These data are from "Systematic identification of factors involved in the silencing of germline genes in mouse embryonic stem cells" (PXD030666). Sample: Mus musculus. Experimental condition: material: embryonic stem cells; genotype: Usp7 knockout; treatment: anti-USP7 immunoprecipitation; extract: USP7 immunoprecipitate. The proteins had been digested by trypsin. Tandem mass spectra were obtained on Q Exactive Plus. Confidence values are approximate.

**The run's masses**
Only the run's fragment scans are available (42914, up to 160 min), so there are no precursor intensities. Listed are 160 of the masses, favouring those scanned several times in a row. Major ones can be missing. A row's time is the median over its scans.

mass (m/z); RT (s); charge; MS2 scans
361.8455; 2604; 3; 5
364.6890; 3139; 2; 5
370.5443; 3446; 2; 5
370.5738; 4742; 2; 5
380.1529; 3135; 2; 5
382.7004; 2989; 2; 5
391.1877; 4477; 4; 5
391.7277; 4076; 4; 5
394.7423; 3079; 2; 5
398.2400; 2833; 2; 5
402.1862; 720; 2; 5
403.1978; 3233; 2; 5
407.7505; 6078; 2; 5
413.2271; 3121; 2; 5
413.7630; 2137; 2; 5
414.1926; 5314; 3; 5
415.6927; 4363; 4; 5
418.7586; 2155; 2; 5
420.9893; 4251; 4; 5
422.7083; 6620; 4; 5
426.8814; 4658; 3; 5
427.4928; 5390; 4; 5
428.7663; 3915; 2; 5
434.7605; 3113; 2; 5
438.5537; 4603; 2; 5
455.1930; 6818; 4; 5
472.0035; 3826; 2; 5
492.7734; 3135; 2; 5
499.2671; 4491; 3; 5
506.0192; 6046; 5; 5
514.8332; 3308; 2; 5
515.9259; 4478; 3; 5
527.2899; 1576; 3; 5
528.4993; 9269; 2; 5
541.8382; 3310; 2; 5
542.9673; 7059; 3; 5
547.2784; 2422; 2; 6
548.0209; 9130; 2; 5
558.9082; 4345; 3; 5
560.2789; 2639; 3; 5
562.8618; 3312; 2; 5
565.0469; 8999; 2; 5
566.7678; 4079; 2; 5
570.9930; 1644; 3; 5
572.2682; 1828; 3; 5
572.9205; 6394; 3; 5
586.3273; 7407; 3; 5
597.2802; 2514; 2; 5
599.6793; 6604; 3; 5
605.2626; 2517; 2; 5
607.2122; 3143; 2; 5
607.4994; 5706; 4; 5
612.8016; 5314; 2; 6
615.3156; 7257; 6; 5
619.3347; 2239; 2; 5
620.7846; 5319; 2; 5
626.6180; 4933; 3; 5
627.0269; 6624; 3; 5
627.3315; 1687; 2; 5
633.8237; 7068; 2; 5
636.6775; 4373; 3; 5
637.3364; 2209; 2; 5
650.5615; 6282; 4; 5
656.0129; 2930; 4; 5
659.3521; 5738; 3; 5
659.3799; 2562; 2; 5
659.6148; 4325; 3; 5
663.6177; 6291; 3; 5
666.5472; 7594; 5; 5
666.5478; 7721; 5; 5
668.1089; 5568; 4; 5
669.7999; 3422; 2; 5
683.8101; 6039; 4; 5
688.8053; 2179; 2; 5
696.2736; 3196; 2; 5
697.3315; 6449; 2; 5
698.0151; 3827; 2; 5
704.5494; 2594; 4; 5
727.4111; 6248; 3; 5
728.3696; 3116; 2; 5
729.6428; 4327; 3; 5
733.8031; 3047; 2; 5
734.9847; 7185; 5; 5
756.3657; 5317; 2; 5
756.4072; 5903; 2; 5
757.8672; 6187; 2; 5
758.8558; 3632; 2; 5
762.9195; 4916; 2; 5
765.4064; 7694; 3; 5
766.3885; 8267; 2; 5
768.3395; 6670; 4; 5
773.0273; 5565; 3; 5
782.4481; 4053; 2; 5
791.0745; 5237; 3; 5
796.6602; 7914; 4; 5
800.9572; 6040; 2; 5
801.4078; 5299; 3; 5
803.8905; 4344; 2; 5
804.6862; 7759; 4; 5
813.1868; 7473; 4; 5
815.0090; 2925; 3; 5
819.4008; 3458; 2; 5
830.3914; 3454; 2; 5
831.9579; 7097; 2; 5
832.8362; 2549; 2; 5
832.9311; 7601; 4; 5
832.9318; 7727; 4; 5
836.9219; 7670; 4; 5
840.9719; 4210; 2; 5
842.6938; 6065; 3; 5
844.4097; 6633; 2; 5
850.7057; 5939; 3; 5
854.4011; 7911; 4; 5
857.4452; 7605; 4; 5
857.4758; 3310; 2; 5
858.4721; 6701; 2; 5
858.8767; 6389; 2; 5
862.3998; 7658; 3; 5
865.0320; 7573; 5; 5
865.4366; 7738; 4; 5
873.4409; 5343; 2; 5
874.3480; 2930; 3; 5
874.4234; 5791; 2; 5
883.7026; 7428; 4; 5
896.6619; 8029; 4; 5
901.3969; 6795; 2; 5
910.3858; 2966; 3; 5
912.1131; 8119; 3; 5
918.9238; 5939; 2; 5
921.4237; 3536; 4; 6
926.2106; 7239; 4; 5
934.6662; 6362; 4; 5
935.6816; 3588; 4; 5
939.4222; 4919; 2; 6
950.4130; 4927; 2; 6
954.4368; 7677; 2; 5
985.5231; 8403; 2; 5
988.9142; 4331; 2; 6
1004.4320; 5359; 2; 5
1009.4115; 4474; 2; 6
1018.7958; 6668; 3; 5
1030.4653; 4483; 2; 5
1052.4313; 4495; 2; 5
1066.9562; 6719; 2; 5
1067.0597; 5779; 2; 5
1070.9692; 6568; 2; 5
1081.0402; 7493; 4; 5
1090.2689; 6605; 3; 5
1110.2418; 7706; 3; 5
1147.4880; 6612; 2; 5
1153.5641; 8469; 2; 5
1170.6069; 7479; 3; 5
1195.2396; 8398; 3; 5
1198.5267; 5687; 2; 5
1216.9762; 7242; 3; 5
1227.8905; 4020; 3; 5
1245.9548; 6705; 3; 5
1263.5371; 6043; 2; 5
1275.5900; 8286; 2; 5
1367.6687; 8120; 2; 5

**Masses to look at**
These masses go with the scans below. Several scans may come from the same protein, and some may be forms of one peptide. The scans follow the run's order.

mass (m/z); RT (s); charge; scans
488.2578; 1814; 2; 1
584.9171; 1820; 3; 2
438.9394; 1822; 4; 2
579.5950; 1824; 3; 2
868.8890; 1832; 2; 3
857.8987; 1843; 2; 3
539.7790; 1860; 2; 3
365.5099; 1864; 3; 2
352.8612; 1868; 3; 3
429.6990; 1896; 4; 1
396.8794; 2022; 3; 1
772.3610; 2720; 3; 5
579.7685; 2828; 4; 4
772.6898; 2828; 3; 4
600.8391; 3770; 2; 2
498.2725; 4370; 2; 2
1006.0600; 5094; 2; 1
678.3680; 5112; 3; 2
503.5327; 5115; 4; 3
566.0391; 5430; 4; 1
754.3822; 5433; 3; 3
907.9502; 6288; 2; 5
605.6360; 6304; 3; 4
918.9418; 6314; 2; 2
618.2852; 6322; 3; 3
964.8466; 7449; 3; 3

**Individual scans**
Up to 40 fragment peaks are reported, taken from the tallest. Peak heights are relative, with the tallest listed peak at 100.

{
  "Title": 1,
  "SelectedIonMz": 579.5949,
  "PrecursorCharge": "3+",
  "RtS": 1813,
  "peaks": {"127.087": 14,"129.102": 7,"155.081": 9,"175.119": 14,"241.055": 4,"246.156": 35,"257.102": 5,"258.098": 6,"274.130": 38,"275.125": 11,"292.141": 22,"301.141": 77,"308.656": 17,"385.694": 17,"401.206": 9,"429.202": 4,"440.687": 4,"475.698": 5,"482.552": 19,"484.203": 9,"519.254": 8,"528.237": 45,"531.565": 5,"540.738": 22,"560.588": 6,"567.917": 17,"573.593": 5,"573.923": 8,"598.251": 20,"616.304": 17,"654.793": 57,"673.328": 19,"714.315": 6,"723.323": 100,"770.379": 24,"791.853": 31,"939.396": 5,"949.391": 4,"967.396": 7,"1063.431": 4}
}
Proposed peptides:
1. GPHHLDNSSPGPGSEAR with a sodium ion in place of a proton (+21.982 Da); the site is not settled (90%)
Source protein: Ataxin-2-like protein (Atxn2l, Q7TQH0)
Peak assignments:
ion	m/z
y14^2	723.323
y13^2	654.793
y15^3	528.237
b3-H2O	274.130
y2	246.156
y15^2	791.853
y8	770.379
b3	292.141
y12^2	598.251
y14^3	482.552
y7	673.328
y6^2	308.656
y6	616.304
y8^2	385.694
a2	127.087
y1	175.119
internal HH	275.125
b2	155.081
a4	401.206
b9^2	484.203
precursor-NH3^3	573.923
y5	519.254
b9	967.396
y14-H2O^2	714.315
y16^3	560.588
precursor-H2O^3	573.593
b9-H2O	949.391
b4	429.202
b8^2	440.687

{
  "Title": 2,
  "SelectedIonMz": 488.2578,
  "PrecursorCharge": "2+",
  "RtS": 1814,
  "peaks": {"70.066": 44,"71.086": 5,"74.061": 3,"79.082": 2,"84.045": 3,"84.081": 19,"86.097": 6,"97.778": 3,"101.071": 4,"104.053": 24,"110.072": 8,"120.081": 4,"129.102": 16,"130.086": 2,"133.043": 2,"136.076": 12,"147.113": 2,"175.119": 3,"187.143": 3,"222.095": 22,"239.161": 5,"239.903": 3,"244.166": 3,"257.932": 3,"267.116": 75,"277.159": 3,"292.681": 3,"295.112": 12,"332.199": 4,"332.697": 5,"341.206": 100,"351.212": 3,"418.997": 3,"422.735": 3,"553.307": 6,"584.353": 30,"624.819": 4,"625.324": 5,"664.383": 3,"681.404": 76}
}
Proposed peptides:
1. MYPPRSPK (95%)
Source protein: Ataxin-2-like protein (Atxn2l, Q7TQH0)
Peak assignments:
ion	m/z
y6^2	341.206
y6	681.404
a2	267.116
immonium P	70.066
y5	584.353
immonium M	104.053
immonium K-NH3	84.081
y1-H2O	129.102
b2	295.112
immonium Y	136.076
y6-NH3^2	332.697
y6-H2O^2	332.199
y6-NH3	664.383
y2	244.166
y7^2	422.735
y5^2	292.681
internal PPR	351.212
y1-NH3	130.086
y1	147.113

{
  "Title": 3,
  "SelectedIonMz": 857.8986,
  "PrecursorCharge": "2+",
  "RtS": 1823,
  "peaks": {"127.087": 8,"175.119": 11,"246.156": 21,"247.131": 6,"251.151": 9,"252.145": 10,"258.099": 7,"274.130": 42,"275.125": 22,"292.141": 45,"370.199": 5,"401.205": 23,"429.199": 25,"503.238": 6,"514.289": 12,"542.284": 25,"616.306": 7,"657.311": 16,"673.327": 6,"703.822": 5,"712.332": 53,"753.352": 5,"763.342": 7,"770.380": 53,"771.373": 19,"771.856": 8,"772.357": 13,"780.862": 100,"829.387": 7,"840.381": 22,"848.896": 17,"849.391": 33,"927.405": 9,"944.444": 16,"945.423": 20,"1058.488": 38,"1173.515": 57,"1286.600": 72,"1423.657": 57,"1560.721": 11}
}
Compared with scan 1, this peptide measures about 21.98 Da lighter. Shared peaks include scan 1's b3, b4, y1, y2, y6, y7 and y8. Shifted by that mass, divided by the ion's charge: scan 1's b9 to 945.423, y14^2 to 712.332, y15^2 to 780.862.
Proposed peptides:
1. GPHHLDNSSPGPGSEAR (99%)
Source protein: Ataxin-2-like protein (Atxn2l, Q7TQH0)
Peak assignments:
ion	m/z
y15^2	780.862
y13	1286.600
y12	1173.515
y14	1423.657
y14^2	712.332
y8	770.380
b3	292.141
b3-H2O	274.130
y11	1058.488
precursor-NH3^2	849.391
b5	542.284
b4	429.199
a4	401.205
internal HH	275.125
b8-H2O	840.381
y2	246.156
b9	945.423
precursor-H2O^2	848.896
b6	657.311
y10	944.444
y15-H2O^2 isotope	772.357
a5	514.289
y1	175.119
y15	1560.721
internal HL	251.151
b9-H2O	927.405
y15-H2O^2	771.856
a2	127.087
y6	616.306
y16^2	829.387
y7	673.327
internal HH-CO	247.131
internal HHLD	503.238
y14-NH3^2	703.822

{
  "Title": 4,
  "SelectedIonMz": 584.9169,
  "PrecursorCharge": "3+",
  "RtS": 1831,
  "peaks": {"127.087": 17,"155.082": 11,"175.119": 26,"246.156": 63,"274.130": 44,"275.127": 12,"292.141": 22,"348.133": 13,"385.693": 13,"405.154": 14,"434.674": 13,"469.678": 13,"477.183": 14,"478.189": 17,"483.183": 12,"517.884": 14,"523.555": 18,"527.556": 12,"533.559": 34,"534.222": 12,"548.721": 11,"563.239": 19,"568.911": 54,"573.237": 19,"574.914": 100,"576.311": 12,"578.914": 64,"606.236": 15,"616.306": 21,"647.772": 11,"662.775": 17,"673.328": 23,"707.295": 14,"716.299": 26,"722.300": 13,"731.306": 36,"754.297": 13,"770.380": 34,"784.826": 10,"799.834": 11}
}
Relative to scan 3, this peptide measures about 37.95 Da heavier. The peaks in common include that scan's b3, y1, y2, y6, y7 and y8. Shifted by that mass, divided by the ion's charge: scan 3's y14^2 to 731.306, y15^2 to 799.834.
Proposed peptides:
1. GPHHLDNSSPGPGSEAR with a calcium ion in place of two protons (+37.947 Da); the site is not settled (90%)
Source protein: Ataxin-2-like protein (Atxn2l, Q7TQH0)
Peak assignments:
ion	m/z
precursor-H2O^3	578.914
y2	246.156
b3-H2O	274.130
y14^2	731.306
y8	770.380
y15^3	533.559
y1	175.119
y7	673.328
b3	292.141
y6	616.306
y13^2	662.775
a2	127.087
y12^2	606.236
b7^2	405.154
b15^2	754.297
y14-H2O^2	722.300
y8^2	385.693
b6^2	348.133
internal HH	275.127
b9-H2O^2	483.183
y15^2	799.834
b2	155.082

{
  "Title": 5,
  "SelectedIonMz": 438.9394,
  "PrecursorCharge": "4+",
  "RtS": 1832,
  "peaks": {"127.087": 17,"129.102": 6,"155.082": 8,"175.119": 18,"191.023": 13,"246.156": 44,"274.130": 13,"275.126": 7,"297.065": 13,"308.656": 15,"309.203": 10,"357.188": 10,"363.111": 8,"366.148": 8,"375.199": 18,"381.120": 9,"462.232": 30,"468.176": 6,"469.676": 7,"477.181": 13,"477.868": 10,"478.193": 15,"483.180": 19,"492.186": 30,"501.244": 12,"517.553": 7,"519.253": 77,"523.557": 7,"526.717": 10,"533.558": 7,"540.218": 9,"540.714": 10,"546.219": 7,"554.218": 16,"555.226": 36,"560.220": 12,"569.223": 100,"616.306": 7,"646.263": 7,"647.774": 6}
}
Same neutral mass as scan 4, at another charge and at about the same time. Recurring here: that scan's b2, y1, y2, y6 and y15^3.
Proposed peptides:
1. GPHHLDNSSPGPGSEAR with a calcium ion in place of two protons (+37.947 Da); the site is not settled (90%)
Source protein: Ataxin-2-like protein (Atxn2l, Q7TQH0)
Peak assignments:
ion	m/z
b11^2	569.223
y5	519.253
y2	246.156
y4	462.232
b9^2	492.186
b9-H2O^2	483.180
y1	175.119
y3	375.199
a2	127.087
y6^2	308.656
b3-H2O	274.130
y5-H2O	501.244
b11-H2O^2	560.220
b10^2	540.714
y3-H2O	357.188
b2	155.082
internal HH	275.126
y6	616.306
y15^3	533.558
b13^2	646.263

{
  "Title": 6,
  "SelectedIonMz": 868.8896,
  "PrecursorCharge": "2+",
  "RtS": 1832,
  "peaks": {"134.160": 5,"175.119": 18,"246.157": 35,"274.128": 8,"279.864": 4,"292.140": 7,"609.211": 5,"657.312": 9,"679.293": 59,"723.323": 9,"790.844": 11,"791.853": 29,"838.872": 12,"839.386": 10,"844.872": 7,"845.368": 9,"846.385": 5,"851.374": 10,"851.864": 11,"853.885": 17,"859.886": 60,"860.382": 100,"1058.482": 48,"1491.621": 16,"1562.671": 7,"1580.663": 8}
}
Proposed peptides:
1. GPHHLDNSSPGPGSEAR with a sodium ion in place of a proton (+21.982 Da) (unlocalised) (40%)
Source protein: Ataxin-2-like protein (Atxn2l, Q7TQH0), if the peptide is right
Peak assignments:
ion	m/z
precursor-NH3^2	860.382
precursor-H2O^2	859.886
b6	679.293
y11	1058.482
y2	246.157
y15^2	791.853
y1	175.119
b15	1491.621
y14^2	723.323
b3-H2O	274.128
b3	292.140
b16	1562.671

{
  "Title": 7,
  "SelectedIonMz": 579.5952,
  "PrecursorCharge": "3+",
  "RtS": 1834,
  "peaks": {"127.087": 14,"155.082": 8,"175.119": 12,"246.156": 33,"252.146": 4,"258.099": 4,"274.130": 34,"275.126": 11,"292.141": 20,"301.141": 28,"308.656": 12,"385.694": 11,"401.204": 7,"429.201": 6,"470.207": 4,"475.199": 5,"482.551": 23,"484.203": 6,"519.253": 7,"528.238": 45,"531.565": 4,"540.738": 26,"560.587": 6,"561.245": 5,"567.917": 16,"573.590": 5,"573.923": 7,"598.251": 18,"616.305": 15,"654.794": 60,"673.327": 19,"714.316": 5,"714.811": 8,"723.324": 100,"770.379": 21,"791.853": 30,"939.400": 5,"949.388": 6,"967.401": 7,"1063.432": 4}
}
Same precursor as scan 1 and at about the same time. The peaks in common include that scan's y8^2, y12^2, y13^2, y14^2, y14^3, y15^2, y15^3 and y16^3.
Proposed peptides:
1. GPHHLDNSSPGPGSEAR with a sodium ion in place of a proton (+21.982 Da); the site is not settled (90%)
Source protein: Ataxin-2-like protein (Atxn2l, Q7TQH0)
Peak assignments:
ion	m/z
y14^2	723.324
y13^2	654.794
y15^3	528.238
b3-H2O	274.130
y2	246.156
y15^2	791.853
y14^3	482.551
y8	770.379
b3	292.141
y7	673.327
y12^2	598.251
y6	616.305
a2	127.087
y6^2	308.656
y1	175.119
y8^2	385.694
internal HH	275.126
b2	155.082
y14-NH3^2	714.811
y5	519.253
precursor-NH3^3	573.923
a4	401.204
b9	967.401
b9^2	484.203
b9-H2O	949.388
b4	429.201
y16^3	560.587
precursor-H2O^3	573.590
a9	939.400
y14-H2O^2	714.316
b11^2	561.245
b9-H2O^2	475.199

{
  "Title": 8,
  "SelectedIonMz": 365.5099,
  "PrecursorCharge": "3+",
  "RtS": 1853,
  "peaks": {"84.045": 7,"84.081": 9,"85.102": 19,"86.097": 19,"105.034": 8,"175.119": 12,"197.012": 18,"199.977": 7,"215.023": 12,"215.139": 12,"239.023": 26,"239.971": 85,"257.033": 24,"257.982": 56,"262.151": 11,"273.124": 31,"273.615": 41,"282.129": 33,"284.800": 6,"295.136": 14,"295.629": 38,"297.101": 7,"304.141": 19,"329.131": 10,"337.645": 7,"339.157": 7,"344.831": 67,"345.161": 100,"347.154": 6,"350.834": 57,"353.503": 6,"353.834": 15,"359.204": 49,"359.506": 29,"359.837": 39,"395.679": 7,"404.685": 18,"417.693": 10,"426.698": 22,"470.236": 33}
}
Proposed peptides:
1. ELPTKEPSR with a calcium ion in place of two protons (+37.947 Da); the site is not settled (55%)
Source protein: Ataxin-2-like protein (Atxn2l, Q7TQH0), if the peptide is right
Peak assignments:
ion	m/z
y3	359.204
precursor-NH3^3	359.837
precursor-H2O^3	359.506
y7^2	426.698
immonium L/I	86.097
y1	175.119
a2	215.139
y2	262.151
y7-H2O^2	417.693
immonium K-NH3	84.081
immonium E-H2O	84.045
y7^3	284.800

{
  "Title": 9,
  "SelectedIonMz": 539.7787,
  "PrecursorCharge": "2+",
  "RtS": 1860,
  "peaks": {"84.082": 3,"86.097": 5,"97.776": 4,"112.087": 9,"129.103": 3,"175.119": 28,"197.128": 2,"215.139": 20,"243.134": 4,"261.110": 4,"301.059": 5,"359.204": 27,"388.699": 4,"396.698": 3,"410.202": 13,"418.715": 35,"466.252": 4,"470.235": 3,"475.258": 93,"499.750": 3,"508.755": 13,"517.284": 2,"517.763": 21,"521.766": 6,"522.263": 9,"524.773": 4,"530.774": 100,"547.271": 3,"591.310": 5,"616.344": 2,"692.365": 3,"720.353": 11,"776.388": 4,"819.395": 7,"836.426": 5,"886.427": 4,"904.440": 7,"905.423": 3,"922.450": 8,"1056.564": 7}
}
Proposed peptides: not identified

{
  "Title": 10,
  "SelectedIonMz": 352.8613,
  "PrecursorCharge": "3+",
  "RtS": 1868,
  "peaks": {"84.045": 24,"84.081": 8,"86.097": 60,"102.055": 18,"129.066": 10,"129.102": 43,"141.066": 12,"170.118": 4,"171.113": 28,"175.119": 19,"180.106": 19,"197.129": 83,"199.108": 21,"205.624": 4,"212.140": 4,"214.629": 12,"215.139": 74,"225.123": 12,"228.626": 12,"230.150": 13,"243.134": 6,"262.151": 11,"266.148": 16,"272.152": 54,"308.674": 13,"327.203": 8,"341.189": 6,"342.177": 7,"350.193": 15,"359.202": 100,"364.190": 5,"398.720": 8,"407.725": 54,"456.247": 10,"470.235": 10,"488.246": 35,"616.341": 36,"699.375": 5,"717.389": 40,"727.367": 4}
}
Proposed peptides:
1. ELPTKEPSR (99%)
Source protein: Ataxin-2-like protein (Atxn2l, Q7TQH0)
Peak assignments:
ion	m/z
y3	359.202
a2	215.139
immonium L/I	86.097
y7^3	272.152
y7^2	407.725
y6	717.389
y5	616.341
y4	488.246
internal PT-CO	171.113
immonium E-H2O	84.045
internal PT	199.108
y1	175.119
y3^2	180.106
a1	102.055
y6-H2O^2	350.193
internal TK	230.150
y5^2	308.674
b2-H2O	225.123
y2	262.151
y4-H2O	470.235
internal PTKE	456.247
y7-H2O^2	398.720
internal PTK	327.203
immonium K-NH3	84.081
y3-NH3	342.177
b2	243.134
y3-H2O	341.189
y6-H2O	699.375
internal TK-H2O	212.140

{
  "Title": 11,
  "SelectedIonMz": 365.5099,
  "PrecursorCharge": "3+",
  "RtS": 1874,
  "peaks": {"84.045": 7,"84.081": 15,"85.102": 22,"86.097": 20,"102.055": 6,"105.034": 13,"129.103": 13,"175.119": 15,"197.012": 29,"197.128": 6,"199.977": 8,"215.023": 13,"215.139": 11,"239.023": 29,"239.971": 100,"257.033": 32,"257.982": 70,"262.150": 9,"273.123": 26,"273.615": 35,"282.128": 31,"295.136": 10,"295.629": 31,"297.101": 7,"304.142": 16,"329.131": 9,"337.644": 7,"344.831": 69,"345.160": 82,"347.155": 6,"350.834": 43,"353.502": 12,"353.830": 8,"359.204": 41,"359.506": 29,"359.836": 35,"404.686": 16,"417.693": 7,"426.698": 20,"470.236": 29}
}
Compared with scan 10, this peptide measures about 37.95 Da heavier. Recurring here: that scan's y1, y2 and y3.
Proposed peptides:
1. ELPTKEPSR plus a calcium ion in place of two protons (+37.947 Da), site not determined (90%)
Source protein: Ataxin-2-like protein (Atxn2l, Q7TQH0)
Peak assignments:
ion	m/z
y3	359.204
precursor-NH3^3	359.836
b5-NH3^2	295.629
precursor-H2O^3	359.506
y4-H2O	470.236
immonium L/I	86.097
b5^2	304.142
y1	175.119
immonium K-NH3	84.081
b5-H2O^2	295.136
y2	262.150
immonium E-H2O	84.045
immonium E	102.055

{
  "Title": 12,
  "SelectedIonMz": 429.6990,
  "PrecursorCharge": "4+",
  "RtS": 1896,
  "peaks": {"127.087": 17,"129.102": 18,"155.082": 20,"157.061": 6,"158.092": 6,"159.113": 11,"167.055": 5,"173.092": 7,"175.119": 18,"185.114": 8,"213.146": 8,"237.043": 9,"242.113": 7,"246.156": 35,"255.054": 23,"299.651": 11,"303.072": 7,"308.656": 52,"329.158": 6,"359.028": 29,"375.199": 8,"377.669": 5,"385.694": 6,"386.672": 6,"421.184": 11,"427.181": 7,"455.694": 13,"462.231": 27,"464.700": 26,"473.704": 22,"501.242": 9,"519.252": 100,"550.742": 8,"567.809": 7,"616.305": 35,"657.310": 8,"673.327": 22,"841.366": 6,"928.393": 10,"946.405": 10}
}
Against scan 3, the neutral mass is about 0.98 Da heavier. Shared peaks include scan 3's b6, y1, y2, y6 and y7. Shifted by that mass: that scan's b9 to 946.405.
Proposed peptides:
1. GPHHLDN(+0.98)SSPGPGSEAR (98%)
Source protein: Ataxin-2-like protein (Atxn2l, Q7TQH0)
Peak assignments:
ion	m/z
y5	519.252
y6^2	308.656
y2	246.156
y6	616.305
y4	462.231
b9-H2O^2	464.700
b9^2	473.704
y7	673.327
b2	155.082
y1	175.119
a2	127.087
y6-H2O^2	299.651
b8-H2O^2	421.184
b9	946.405
b9-H2O	928.393
y5-H2O	501.242
b6	657.310
y3	375.199
b11^2	550.742
internal SPG	242.113
b7^2	386.672
b8-H2O	841.366
y1-NH3	158.092
y8^2	385.694
b6^2	329.158
b7-H2O^2	377.669

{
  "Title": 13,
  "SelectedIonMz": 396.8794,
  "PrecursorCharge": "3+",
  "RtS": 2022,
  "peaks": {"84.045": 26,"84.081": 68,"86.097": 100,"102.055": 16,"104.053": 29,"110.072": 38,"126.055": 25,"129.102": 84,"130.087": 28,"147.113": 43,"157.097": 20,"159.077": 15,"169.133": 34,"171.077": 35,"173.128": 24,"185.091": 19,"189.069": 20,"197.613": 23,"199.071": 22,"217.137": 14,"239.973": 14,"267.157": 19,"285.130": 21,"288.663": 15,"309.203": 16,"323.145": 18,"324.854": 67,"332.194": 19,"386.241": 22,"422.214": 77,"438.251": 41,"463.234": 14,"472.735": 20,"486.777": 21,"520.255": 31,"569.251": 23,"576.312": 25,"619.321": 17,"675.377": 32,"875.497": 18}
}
Proposed peptides:
1. ESPSLVSREGK (99%)
Source protein: Ataxin-2-like protein (Atxn2l, Q7TQH0)
Peak assignments:
ion	m/z
immonium L/I	86.097
y1-H2O	129.102
immonium K-NH3	84.081
y9^3	324.854
y1	147.113
y8^2	438.251
y6	675.377
y1-NH3	130.087
immonium E-H2O	84.045
y5	576.312
b2-H2O	199.071
y9^2	486.777
y8	875.497
a1	102.055
y5^2	288.663

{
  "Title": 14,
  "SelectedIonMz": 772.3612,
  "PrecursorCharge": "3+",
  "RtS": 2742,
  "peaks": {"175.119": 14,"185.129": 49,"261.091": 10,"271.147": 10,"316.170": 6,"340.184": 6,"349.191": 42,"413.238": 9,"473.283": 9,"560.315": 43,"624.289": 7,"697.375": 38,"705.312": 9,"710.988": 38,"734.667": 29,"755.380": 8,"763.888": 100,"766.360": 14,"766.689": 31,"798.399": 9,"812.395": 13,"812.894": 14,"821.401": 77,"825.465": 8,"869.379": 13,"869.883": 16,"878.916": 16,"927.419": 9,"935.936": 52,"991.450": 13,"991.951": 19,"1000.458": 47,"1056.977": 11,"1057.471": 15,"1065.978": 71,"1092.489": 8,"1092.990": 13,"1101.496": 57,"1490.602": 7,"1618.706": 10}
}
Proposed peptides:
1. IAMENDDGRTEEEKHSAVQR (99%)
Source protein: Ataxin-2-like protein (Atxn2l, Q7TQH0)
Peak assignments:
ion	m/z
y13^2	763.888
y14^2	821.401
y18^2	1065.978
y19^2	1101.496
y16^2	935.936
b2	185.129
y17^2	1000.458
y5	560.315
y6^2	349.191
y6	697.375
y18^3	710.988
precursor-NH3^3	766.689
y19^3	734.667
y17-NH3^2	991.951
b15-H2O^2 isotope	869.883
y15^2	878.916
y18-NH3^2	1057.471
y14-NH3^2	812.894
y1	175.119
precursor-H2O^3	766.360
y19-NH3^2	1092.990
y17-H2O^2	991.450
b15-H2O^2	869.379
y14-H2O^2	812.395
y18-H2O^2	1056.977
b14	1618.706
internal ME	261.091
y16-NH3^2	927.419
y7^2	413.238
y4	473.283
y13-NH3^2	755.380
y19-H2O^2	1092.489
y7	825.465
b13	1490.602
b3	316.170
y6-H2O^2	340.184

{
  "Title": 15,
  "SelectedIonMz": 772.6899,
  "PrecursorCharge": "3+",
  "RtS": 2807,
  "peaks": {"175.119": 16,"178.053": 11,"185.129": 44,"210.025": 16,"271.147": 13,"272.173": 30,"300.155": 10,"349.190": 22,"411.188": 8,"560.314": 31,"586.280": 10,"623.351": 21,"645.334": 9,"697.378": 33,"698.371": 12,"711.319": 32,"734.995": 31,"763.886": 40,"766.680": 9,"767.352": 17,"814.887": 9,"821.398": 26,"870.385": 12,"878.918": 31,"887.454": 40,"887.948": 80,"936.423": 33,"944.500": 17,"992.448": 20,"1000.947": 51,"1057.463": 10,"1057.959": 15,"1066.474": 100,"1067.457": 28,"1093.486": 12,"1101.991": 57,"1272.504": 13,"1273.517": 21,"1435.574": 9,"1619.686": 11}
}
Against scan 14, this peptide measures about 0.99 Da heavier. Recurring here: scan 14's b2, y1, y5, y6, y6^2, y13^2, y14^2 and y15^2. Moved by the same mass, divided by the ion's charge: that scan's b14 to 1619.686, y16^2 to 936.423, y17^2 to 1000.947, y18^2 to 1066.474, y18^3 to 711.319.
Proposed peptides:
1. IAMEN(+0.98)DDGRTEEEKHSAVQR (99%)
Source protein: Ataxin-2-like protein (Atxn2l, Q7TQH0)
Peak assignments:
ion	m/z
y18^2	1066.474
y19^2	1101.991
y17^2	1000.947
b2	185.129
y13^2	763.886
y6	697.378
y16^2	936.423
y18^3	711.319
y19^3	734.995
y5	560.314
y15^2	878.918
y14^2	821.398
y6^2	349.190
y17-NH3^2	992.448
y1	175.119
y18-NH3^2	1057.959
y19-NH3^2	1093.486
b14	1619.686
y18-H2O^2	1057.463
precursor-H2O^3	766.680

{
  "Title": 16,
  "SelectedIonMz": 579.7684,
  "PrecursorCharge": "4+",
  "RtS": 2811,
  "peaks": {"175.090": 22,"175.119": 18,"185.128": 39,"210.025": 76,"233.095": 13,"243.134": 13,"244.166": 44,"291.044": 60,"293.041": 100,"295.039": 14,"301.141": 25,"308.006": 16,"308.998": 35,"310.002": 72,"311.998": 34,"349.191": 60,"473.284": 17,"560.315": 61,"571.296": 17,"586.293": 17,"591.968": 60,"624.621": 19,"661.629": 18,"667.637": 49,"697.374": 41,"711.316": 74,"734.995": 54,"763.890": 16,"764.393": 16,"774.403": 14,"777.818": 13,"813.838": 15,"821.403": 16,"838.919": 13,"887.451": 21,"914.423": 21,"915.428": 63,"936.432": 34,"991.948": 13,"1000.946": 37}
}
The same neutral mass as scan 15, at another charge and at about the same time. The peaks in common include that scan's y6, y6^2, y13^2, y14^2, y16^2, y17^2, y18^3 and y19^3.
Proposed peptides:
1. IAMEN(+0.98)DDGRTEEEKHSAVQR (95%)
Source protein: Ataxin-2-like protein (Atxn2l, Q7TQH0)
Peak assignments:
ion	m/z
y18^3	711.316
y5	560.315
y6^2	349.191
y19^3	734.995
y17^3	667.637
y6	697.374
b2	185.128
y17^2	1000.946
y16^2	936.432
y16^3	624.621
y1	175.119
y4	473.284
y13^2 isotope	764.393
y14^2	821.403
y13^2	763.890
y17-H2O^2	991.948

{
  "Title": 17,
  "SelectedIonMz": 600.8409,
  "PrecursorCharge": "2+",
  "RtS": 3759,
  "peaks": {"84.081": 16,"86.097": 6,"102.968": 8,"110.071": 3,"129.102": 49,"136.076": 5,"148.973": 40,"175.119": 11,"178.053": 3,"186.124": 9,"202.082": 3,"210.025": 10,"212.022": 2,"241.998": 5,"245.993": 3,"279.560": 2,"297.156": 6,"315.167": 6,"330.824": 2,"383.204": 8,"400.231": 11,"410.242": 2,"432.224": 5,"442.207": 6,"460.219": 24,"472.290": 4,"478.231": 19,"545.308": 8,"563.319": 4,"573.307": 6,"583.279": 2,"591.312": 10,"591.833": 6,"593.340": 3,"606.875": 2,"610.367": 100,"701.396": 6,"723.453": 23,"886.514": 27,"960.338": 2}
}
Proposed peptides:
1. EGKYIPLPQR (99%)
Source protein: Ataxin-2-like protein (Atxn2l, Q7TQH0)
Peak assignments:
ion	m/z
y5	610.367
y7	886.514
b4-H2O	460.219
y6	723.453
b4	478.231
immonium K-NH3	84.081
y1	175.119
y3	400.231
b5	591.312
internal GK	186.124
y3-NH3	383.204
immonium L/I	86.097
precursor-H2O^2	591.833
b3	315.167
b3-H2O	297.156
b5-H2O	573.307
immonium Y	136.076
a5	563.319
y5-NH3	593.340

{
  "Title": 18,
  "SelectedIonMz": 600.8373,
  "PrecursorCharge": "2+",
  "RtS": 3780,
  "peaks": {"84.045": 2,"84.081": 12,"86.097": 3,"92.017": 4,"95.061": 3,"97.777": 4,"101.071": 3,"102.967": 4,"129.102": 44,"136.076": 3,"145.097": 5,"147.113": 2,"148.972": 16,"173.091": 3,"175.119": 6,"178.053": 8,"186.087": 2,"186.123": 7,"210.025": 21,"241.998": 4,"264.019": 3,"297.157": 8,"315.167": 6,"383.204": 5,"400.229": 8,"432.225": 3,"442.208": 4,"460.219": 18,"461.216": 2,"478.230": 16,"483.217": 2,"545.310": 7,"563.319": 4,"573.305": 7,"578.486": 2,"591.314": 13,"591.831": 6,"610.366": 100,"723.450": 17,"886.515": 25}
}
Same precursor as scan 17 and at about the same time. Recurring here: that scan's b3, b4, b5, y1, y3, y5, y6 and y7.
Proposed peptides:
1. EGKYIPLPQR (90%)
Source protein: Ataxin-2-like protein (Atxn2l, Q7TQH0)
Peak assignments:
ion	m/z
y5	610.366
y7	886.515
b4-H2O	460.219
y6	723.450
b4	478.230
b5	591.314
immonium K-NH3	84.081
b3-H2O	297.157
y3	400.229
b5-H2O	573.305
internal GK	186.123
b3	315.167
precursor-H2O^2	591.831
y1	175.119
y3-NH3	383.204
a5	563.319
immonium Y	136.076
immonium L/I	86.097
immonium Q	101.071
immonium E-H2O	84.045

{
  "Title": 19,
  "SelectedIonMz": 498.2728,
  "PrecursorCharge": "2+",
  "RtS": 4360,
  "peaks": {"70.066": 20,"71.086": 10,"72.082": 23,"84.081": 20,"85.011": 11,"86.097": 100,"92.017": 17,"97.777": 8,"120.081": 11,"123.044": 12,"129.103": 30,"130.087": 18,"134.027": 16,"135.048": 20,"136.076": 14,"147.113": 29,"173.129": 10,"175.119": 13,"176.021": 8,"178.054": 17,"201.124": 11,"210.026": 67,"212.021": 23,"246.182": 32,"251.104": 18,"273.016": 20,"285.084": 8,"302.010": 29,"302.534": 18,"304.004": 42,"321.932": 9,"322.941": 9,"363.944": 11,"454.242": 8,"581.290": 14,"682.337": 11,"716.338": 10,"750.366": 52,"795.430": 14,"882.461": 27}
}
Proposed peptides:
1. LSLTPTDVK and a sodium ion in place of a proton (+21.982 Da), position not fixed by the fragments (90%)
Source protein: Ataxin-2-like protein (Atxn2l, Q7TQH0)
Peak assignments:
ion	m/z
immonium L/I	86.097
b7	750.366
y2	246.182
y1-H2O	129.103
y1	147.113
y8	882.461
immonium V	72.082
immonium K-NH3	84.081
immonium P	70.066
y1-NH3	130.087
y7	795.430
y5	581.290
y6	682.337
b2	201.124
a2	173.129

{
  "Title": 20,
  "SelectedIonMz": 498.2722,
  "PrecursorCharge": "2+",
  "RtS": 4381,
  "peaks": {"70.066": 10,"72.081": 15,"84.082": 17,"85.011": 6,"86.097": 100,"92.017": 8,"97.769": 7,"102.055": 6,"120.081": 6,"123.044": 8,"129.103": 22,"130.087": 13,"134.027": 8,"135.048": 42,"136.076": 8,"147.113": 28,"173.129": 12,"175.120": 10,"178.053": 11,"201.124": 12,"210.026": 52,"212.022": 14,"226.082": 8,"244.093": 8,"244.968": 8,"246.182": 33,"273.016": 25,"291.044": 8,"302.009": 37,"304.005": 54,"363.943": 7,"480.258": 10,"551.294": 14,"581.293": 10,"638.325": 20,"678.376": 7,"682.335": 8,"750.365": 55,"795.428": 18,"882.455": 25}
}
Same precursor as scan 19 and at about the same time. The peaks in common include that scan's b2, b7, y1, y2, y5, y6, y7 and y8.
Proposed peptides:
1. LSLTPTDVK with a sodium ion in place of a proton (+21.982 Da); the site is not settled (90%)
Source protein: Ataxin-2-like protein (Atxn2l, Q7TQH0)
Peak assignments:
ion	m/z
immonium L/I	86.097
b7	750.365
y2	246.182
y1	147.113
y8	882.455
y1-H2O	129.103
y7	795.428
immonium K-NH3	84.082
immonium V	72.081
y1-NH3	130.087
a2	173.129
b2	201.124
y5	581.293
immonium P	70.066
y6	682.335

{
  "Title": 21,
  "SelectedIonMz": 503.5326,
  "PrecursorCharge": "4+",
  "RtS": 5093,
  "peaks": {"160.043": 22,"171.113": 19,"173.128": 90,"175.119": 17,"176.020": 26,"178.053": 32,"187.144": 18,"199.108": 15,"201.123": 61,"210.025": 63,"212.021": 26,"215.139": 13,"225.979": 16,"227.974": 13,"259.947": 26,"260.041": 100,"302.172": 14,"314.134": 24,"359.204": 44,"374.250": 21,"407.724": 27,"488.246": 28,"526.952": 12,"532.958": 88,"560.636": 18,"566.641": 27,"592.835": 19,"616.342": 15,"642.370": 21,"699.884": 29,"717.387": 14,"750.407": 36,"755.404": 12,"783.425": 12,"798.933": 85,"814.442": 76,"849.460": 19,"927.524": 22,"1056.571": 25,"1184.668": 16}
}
Relative to scan 10, the neutral mass is about 954.54 Da heavier. Shared peaks include that scan's y1, y3, y4, y5, y6 and y7^2.
Proposed peptides:
1. LSLTPTDVKELPTKEPSR (99%)
Source protein: Ataxin-2-like protein (Atxn2l, Q7TQH0)
Peak assignments:
ion	m/z
a2	173.128
y14^3	532.958
y14^2	798.933
y7	814.442
b2	201.123
y3	359.204
y13^2	750.407
y12^2	699.884
y4	488.246
y15^3	566.641
y7^2	407.724
y9	1056.571
internal PTD	314.134
y8	927.524
y11^2	642.370
y15^2	849.460
internal TP-CO	171.113
y10^2	592.835
internal LT-CO	187.144
y1	175.119
y10	1184.668
y5	616.342
internal TP	199.108
y6	717.387
internal SLT	302.172
internal LT	215.139

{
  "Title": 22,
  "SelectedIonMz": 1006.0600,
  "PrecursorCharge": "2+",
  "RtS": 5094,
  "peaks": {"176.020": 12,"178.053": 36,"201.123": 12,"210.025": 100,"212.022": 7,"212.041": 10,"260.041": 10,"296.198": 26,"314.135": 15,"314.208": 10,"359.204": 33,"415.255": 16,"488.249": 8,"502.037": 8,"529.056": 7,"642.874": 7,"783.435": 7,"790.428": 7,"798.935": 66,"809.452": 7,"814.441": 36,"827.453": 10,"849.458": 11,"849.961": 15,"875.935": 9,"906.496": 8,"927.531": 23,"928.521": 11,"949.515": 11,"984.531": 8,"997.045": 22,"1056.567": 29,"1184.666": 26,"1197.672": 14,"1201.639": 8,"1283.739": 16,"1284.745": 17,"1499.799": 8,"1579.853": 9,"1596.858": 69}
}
The same neutral mass as scan 21, at another charge and at about the same time. Shared peaks include scan 21's y3, y4, y7, y8, y9, y10, y14^2 and y15^2.
Proposed peptides:
1. LSLTPTDVKELPTKEPSR (99%)
Source protein: Ataxin-2-like protein (Atxn2l, Q7TQH0)
Peak assignments:
ion	m/z
y14	1596.858
y14^2	798.935
y7	814.441
y3	359.204
y9	1056.567
b3-H2O	296.198
y10	1184.666
y8	927.531
precursor-H2O^2	997.045
y11 isotope	1284.745
b4	415.255
y11	1283.739
internal PTD	314.135
y15^2 isotope	849.961
b11	1197.672
b2	201.123
y15^2	849.458
y17^2	949.515
b3	314.208
b8	827.453
y4	488.249
y13	1499.799
y14-NH3^2	790.428

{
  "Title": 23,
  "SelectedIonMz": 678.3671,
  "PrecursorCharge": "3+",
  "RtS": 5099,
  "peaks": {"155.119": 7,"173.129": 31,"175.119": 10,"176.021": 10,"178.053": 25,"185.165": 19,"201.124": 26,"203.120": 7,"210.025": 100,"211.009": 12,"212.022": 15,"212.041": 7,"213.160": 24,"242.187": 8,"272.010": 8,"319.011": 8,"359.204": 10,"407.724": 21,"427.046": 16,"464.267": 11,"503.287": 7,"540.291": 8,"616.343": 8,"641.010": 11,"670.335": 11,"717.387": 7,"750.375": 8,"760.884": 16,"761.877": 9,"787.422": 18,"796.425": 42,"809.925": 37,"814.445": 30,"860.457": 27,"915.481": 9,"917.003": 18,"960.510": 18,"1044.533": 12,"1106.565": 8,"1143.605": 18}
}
Relative to scan 22, the neutral mass is about 21.97 Da heavier. Recurring here: scan 22's b2, y3 and y7. Moved by the same mass, divided by the ion's charge: that scan's y14^2 to 809.925, y15^2 to 860.457, y17^2 to 960.510.
Proposed peptides:
1. LSLTPTDVKELPTKEPSR plus a sodium ion in place of a proton (+21.982 Da), site not determined (90%)
Source protein: Ataxin-2-like protein (Atxn2l, Q7TQH0)
Peak assignments:
ion	m/z
y7-H2O	796.425
y14^2	809.925
a2	173.129
y7	814.445
y15^2	860.457
b2	201.124
y7^2	407.724
y16^2	917.003
y17^2	960.510
y8^2	464.267
y3	359.204
y1	175.119
b10	1106.565
y5	616.343
y6	717.387

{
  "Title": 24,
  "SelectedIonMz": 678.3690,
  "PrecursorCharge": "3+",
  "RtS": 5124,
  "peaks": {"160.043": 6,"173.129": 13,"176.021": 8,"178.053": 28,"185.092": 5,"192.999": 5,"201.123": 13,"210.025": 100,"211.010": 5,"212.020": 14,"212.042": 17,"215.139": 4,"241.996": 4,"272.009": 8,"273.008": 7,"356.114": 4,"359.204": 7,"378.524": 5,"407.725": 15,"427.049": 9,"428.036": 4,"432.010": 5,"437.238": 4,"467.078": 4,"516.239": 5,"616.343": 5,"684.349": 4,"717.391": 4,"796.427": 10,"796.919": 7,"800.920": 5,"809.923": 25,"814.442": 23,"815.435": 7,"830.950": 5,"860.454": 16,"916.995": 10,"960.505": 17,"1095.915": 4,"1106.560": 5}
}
Same precursor as scan 23 and at about the same time. A modification may sit on another residue here, which would move the fragments between the two sites. The peaks in common include scan 23's y5, y6, y7, y7^2, y14^2, y15^2, y16^2 and y17^2.
Proposed peptides:
1. LSLTPTDVKELPTKEPSR and a sodium ion in place of a proton (+21.982 Da), position not fixed by the fragments (90%)
Source protein: Ataxin-2-like protein (Atxn2l, Q7TQH0)
Peak assignments:
ion	m/z
y14^2	809.923
y7	814.442
y17^2	960.505
y15^2	860.454
y7^2	407.725
b2	201.123
a2	173.129
y7-H2O	796.427
y16^2	916.995
y3	359.204
b10	1106.560
y5	616.343
y14-H2O^2	800.920
y6	717.391

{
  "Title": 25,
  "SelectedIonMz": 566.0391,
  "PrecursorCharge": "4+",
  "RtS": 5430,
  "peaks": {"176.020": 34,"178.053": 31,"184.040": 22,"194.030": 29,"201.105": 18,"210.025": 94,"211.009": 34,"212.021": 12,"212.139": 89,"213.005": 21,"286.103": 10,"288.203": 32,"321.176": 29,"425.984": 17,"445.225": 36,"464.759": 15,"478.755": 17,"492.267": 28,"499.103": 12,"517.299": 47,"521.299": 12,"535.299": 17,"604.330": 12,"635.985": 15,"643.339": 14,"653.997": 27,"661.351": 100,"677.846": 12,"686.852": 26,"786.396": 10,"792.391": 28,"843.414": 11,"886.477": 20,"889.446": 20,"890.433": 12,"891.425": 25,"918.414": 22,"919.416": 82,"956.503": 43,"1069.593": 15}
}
Proposed peptides:
1. GKEKEVDGLLTSDPMGSPVSSK (90%)
Source protein: Ataxin-2-like protein (Atxn2l, Q7TQH0)
Peak assignments:
ion	m/z
y7	661.351
y5	517.299
b9	956.503
y9^2	445.225
y3	321.176
y8	792.391
b13^2	686.852
y9	889.446
b10^2	535.299
b9^2	478.755
b10	1069.593
y7-H2O	643.339
b13-H2O^2	677.846
y6	604.330
b8	843.414
b7	786.396

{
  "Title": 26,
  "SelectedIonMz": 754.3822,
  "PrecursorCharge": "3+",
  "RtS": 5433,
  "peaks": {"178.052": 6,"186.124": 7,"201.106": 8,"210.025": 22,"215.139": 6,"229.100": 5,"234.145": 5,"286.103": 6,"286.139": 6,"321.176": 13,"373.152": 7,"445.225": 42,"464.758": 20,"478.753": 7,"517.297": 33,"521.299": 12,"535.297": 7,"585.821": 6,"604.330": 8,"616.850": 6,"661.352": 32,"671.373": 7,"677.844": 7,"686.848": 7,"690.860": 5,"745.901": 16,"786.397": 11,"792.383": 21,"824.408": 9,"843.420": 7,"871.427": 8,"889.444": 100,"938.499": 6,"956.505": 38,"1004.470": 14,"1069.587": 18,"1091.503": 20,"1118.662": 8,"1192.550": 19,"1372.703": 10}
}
Same neutral mass as scan 25, in a different charge state and at about the same time. The peaks in common include scan 25's b10^2, b13^2, y3, y5, y6, y7, y9 and y9^2.
Proposed peptides:
1. GKEKEVDGLLTSDPMGSPVSSK (99%)
Source protein: Ataxin-2-like protein (Atxn2l, Q7TQH0)
Peak assignments:
ion	m/z
y9	889.444
y9^2	445.225
b9	956.505
y5	517.297
y7	661.352
y11	1091.503
y12	1192.550
b10	1069.587
y10	1004.470
y3	321.176
b7	786.397
b13	1372.703
y6	604.330
internal PM-CO	201.106
y9-H2O	871.427
b13^2	686.848
b8	843.420
b2	186.124
b10^2	535.297
b6	671.373
internal PMGS	373.152
b9^2	478.753
b13-H2O^2	677.844
b11^2	585.821
b9-H2O	938.499
internal LT	215.139
internal DGL	286.139
y2	234.145
internal PM	229.100

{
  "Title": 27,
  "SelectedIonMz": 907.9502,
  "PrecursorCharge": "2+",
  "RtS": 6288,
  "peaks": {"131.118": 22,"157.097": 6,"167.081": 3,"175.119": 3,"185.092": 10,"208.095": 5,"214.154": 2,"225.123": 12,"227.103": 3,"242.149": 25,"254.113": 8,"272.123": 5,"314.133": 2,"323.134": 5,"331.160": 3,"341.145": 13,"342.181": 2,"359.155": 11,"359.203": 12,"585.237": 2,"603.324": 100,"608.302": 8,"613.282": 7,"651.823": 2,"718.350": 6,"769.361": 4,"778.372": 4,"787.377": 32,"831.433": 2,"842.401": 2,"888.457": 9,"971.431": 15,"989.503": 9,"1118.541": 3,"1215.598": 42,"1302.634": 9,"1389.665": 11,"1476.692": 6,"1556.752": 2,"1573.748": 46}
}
Proposed peptides:
1. LQPSSSPETGLDPFPSR (99%)
Source protein: Ataxin-2-like protein (Atxn2l, Q7TQH0)
Peak assignments:
ion	m/z
y5	603.324
y15	1573.748
y11	1215.598
y15^2	787.377
b2	242.149
b2-NH3	225.123
y3	359.203
y13	1389.665
internal PSSS	359.155
internal PS	185.092
y9	989.503
y12	1302.634
y8	888.457
internal PSS-H2O	254.113
y11^2	608.302
internal PETGLD	613.282
internal PS-CO	157.097
y14	1476.692
y6	718.350
internal PSS	272.123
y15-H2O^2	778.372
y10	1118.541
internal PE	227.103
y1	175.119
internal PS-H2O	167.081
y3-NH3	342.181
y7	831.433
y16-H2O^2	842.401
internal SPE	314.133
a2	214.154
y12^2	651.823

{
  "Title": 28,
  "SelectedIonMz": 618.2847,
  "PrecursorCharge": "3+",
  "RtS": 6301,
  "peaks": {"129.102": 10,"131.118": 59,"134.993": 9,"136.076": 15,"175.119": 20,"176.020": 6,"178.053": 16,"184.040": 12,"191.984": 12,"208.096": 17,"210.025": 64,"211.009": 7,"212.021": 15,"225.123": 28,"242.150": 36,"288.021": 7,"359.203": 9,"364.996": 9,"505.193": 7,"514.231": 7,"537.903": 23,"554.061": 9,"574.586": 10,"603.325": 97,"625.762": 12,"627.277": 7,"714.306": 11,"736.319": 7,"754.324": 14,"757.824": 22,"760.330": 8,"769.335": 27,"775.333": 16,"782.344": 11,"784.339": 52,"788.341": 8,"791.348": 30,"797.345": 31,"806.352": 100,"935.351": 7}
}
Proposed peptides:
1. LQPSSSPETGLDPFPSR with a calcium ion in place of two protons (+37.947 Da); the site is not settled (40%)
Source protein: Ataxin-2-like protein (Atxn2l, Q7TQH0), if the peptide is right
Peak assignments:
ion	m/z
y15^2	806.352
y5	603.325
b2	242.150
y15-H2O^2	797.345
b2-NH3	225.123
y15^3	537.903
y14^2	757.824
y1	175.119
y13^2	714.306
y3	359.203
y11^2	627.277

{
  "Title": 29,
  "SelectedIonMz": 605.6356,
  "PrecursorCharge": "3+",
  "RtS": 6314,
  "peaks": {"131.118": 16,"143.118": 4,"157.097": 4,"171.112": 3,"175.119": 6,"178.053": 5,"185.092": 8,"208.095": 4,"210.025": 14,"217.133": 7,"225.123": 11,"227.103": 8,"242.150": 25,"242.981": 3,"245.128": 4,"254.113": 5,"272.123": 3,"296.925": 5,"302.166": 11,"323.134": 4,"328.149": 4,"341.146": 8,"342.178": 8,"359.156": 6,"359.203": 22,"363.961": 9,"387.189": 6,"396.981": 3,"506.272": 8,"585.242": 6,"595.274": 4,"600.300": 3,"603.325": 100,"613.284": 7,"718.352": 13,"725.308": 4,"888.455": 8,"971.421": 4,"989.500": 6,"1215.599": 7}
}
Same neutral mass as scan 27, in a different charge state and at about the same time. Shared peaks include scan 27's b2, y1, y3, y5, y6, y8, y9 and y11.
Proposed peptides:
1. LQPSSSPETGLDPFPSR (99%)
Source protein: Ataxin-2-like protein (Atxn2l, Q7TQH0)
Peak assignments:
ion	m/z
y5	603.325
b2	242.150
y3	359.203
y6	718.352
b2-NH3	225.123
y5^2	302.166
internal PE	227.103
y8	888.455
internal PS	185.092
y4	506.272
y3-NH3	342.178
internal PETGLD	613.284
internal PF-CO	217.133
y11	1215.599
y1	175.119
internal PSSS	359.156
y9	989.500
internal TGLD	387.189
internal PSS-H2O	254.113
internal PF	245.128
internal GL-CO	143.118
internal PET	328.149
internal PS-CO	157.097
internal PSS	272.123
b6	600.300
internal GL	171.112

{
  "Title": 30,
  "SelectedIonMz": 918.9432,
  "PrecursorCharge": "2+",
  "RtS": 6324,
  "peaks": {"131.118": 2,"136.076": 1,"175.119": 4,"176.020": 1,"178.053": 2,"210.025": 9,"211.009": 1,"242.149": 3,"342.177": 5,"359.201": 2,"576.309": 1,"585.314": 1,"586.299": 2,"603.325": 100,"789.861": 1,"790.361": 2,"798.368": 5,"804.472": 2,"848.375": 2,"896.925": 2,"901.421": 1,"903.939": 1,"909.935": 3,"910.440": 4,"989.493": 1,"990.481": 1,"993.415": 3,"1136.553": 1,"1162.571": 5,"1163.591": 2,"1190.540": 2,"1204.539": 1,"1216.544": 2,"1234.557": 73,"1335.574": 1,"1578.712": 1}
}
Proposed peptides:
1. LQPSSSPETGLDPFPSR with a sodium ion in place of a proton (+21.982 Da); the site is not settled (40%)
Source protein: Ataxin-2-like protein (Atxn2l, Q7TQH0), if the peptide is right
Peak assignments:
ion	m/z
y5	603.325
b12	1234.557
y15^2	798.368
y3-NH3	342.177
y1	175.119
precursor-H2O^2 isotope	910.440
precursor-H2O^2	909.935
b2	242.149
b8	848.375
y3	359.201
b12-H2O	1216.544
y5-NH3	586.299
y15-NH3^2 isotope	790.361
y9	989.493
y5-H2O	585.314
y15-NH3	1578.712
y15-NH3^2	789.861

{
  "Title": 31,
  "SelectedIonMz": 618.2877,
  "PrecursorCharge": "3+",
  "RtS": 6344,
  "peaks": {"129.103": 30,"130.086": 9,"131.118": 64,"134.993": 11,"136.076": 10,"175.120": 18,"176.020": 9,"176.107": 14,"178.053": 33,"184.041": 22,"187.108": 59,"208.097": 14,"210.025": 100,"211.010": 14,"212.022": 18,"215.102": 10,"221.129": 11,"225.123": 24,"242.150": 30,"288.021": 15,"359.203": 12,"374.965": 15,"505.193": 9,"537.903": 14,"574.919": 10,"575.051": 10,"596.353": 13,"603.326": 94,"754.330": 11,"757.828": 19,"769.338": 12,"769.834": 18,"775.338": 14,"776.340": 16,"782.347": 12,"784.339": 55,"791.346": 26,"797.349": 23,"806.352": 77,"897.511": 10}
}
Proposed peptides:
1. LQPSSSPETGLDPFPSR + a potassium ion in place of a proton (+37.956 Da) (site open) (40%)
Source protein: Ataxin-2-like protein (Atxn2l, Q7TQH0), if the peptide is right
Peak assignments:
ion	m/z
y5	603.326
y15^2	806.352
b2	242.150
b2-NH3	225.123
y15-H2O^2	797.349
y14^2	757.828
y1	175.120
y15^3	537.903
y3	359.203

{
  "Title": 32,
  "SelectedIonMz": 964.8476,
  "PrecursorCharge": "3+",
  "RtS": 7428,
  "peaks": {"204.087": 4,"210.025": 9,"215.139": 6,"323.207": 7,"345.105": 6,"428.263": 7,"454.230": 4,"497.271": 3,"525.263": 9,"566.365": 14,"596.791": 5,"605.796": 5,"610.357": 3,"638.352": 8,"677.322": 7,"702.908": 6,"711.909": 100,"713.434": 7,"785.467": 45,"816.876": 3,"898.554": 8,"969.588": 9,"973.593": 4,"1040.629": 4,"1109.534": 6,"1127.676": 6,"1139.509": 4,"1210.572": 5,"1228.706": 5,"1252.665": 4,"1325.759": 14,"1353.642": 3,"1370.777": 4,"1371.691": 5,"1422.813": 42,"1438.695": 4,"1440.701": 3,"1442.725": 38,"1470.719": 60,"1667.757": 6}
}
Proposed peptides:
1. TLSSPSNRPSGEASVPPTSAALPFLPVGR (90%)
Source protein: Ataxin-2-like protein (Atxn2l, Q7TQH0)
Peak assignments:
ion	m/z
y14^2	711.909
b15	1470.719
y7	785.467
y14	1422.813
a15	1442.725
y13	1325.759
y9	969.588
y8	898.554
y4	428.263
b14-H2O^2	677.322
b2	215.139
y14-H2O^2	702.908
y12	1228.706
internal PPTSA	454.230
y25^2	1252.665
y10	1040.629
b14-H2O	1353.642

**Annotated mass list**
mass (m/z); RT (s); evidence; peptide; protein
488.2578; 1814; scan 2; MYPPRSPK; Atxn2l
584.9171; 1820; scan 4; GPHHLDNSSPGPGSEAR + a calcium ion in place of two protons (+37.947 Da) (site open); Atxn2l
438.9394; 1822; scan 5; GPHHLDNSSPGPGSEAR, carrying a calcium ion in place of two protons (+37.947 Da) at an undetermined site; Atxn2l
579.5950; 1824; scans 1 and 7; GPHHLDNSSPGPGSEAR, carrying a sodium ion in place of a proton (+21.982 Da) at an undetermined site; Atxn2l
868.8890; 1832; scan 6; GPHHLDNSSPGPGSEAR + a sodium ion in place of a proton (+21.982 Da) (site open) (only a guess); Atxn2l, if the peptide is right
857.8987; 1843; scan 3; GPHHLDNSSPGPGSEAR; Atxn2l
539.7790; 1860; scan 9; unlabelled; -
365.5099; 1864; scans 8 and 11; ELPTKEPSR, carrying a calcium ion in place of two protons (+37.947 Da) at an undetermined site; Atxn2l
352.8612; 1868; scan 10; ELPTKEPSR; Atxn2l
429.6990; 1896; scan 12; GPHHLDN(+0.98)SSPGPGSEAR; Atxn2l
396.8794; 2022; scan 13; ESPSLVSREGK; Atxn2l
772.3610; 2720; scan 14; IAMENDDGRTEEEKHSAVQR; Atxn2l
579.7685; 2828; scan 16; IAMEN(+0.98)DDGRTEEEKHSAVQR; Atxn2l
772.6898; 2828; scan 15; IAMEN(+0.98)DDGRTEEEKHSAVQR; Atxn2l
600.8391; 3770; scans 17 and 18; EGKYIPLPQR; Atxn2l
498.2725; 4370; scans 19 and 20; LSLTPTDVK and a sodium ion in place of a proton (+21.982 Da), position not fixed by the fragments; Atxn2l
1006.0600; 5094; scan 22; LSLTPTDVKELPTKEPSR; Atxn2l
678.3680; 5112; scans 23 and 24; LSLTPTDVKELPTKEPSR plus a sodium ion in place of a proton (+21.982 Da), site not determined; Atxn2l
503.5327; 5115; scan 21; LSLTPTDVKELPTKEPSR; Atxn2l
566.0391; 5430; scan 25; GKEKEVDGLLTSDPMGSPVSSK; Atxn2l
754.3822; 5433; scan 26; GKEKEVDGLLTSDPMGSPVSSK; Atxn2l
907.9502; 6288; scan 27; LQPSSSPETGLDPFPSR; Atxn2l
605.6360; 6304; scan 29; LQPSSSPETGLDPFPSR; Atxn2l
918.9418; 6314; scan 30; LQPSSSPETGLDPFPSR and a sodium ion in place of a proton (+21.982 Da), position not fixed by the fragments (only a guess); Atxn2l, if the peptide is right
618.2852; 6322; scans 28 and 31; LQPSSSPETGLDPFPSR with a calcium ion in place of two protons (+37.947 Da) (unlocalised) (only a guess); Atxn2l, if the peptide is right
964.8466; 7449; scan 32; TLSSPSNRPSGEASVPPTSAALPFLPVGR; Atxn2l

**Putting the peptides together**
- Scans 1, 2, 3, 4, 5, 7, 10, 11, 12, 13, 14, 15, 16, 17, 18, 19, 20, 21, 22, 23, 24, 25, 26, 27, 29 and 32: 11 peptides of Ataxin-2-like protein (Atxn2l, Q7TQH0). These scans cover residues 311-330, 336-353, 381-397, 419-455, 502-519, 557-573 and 581-602 of its 1049 residues. Scans 6, 8, 28, 30 and 31 may belong here too.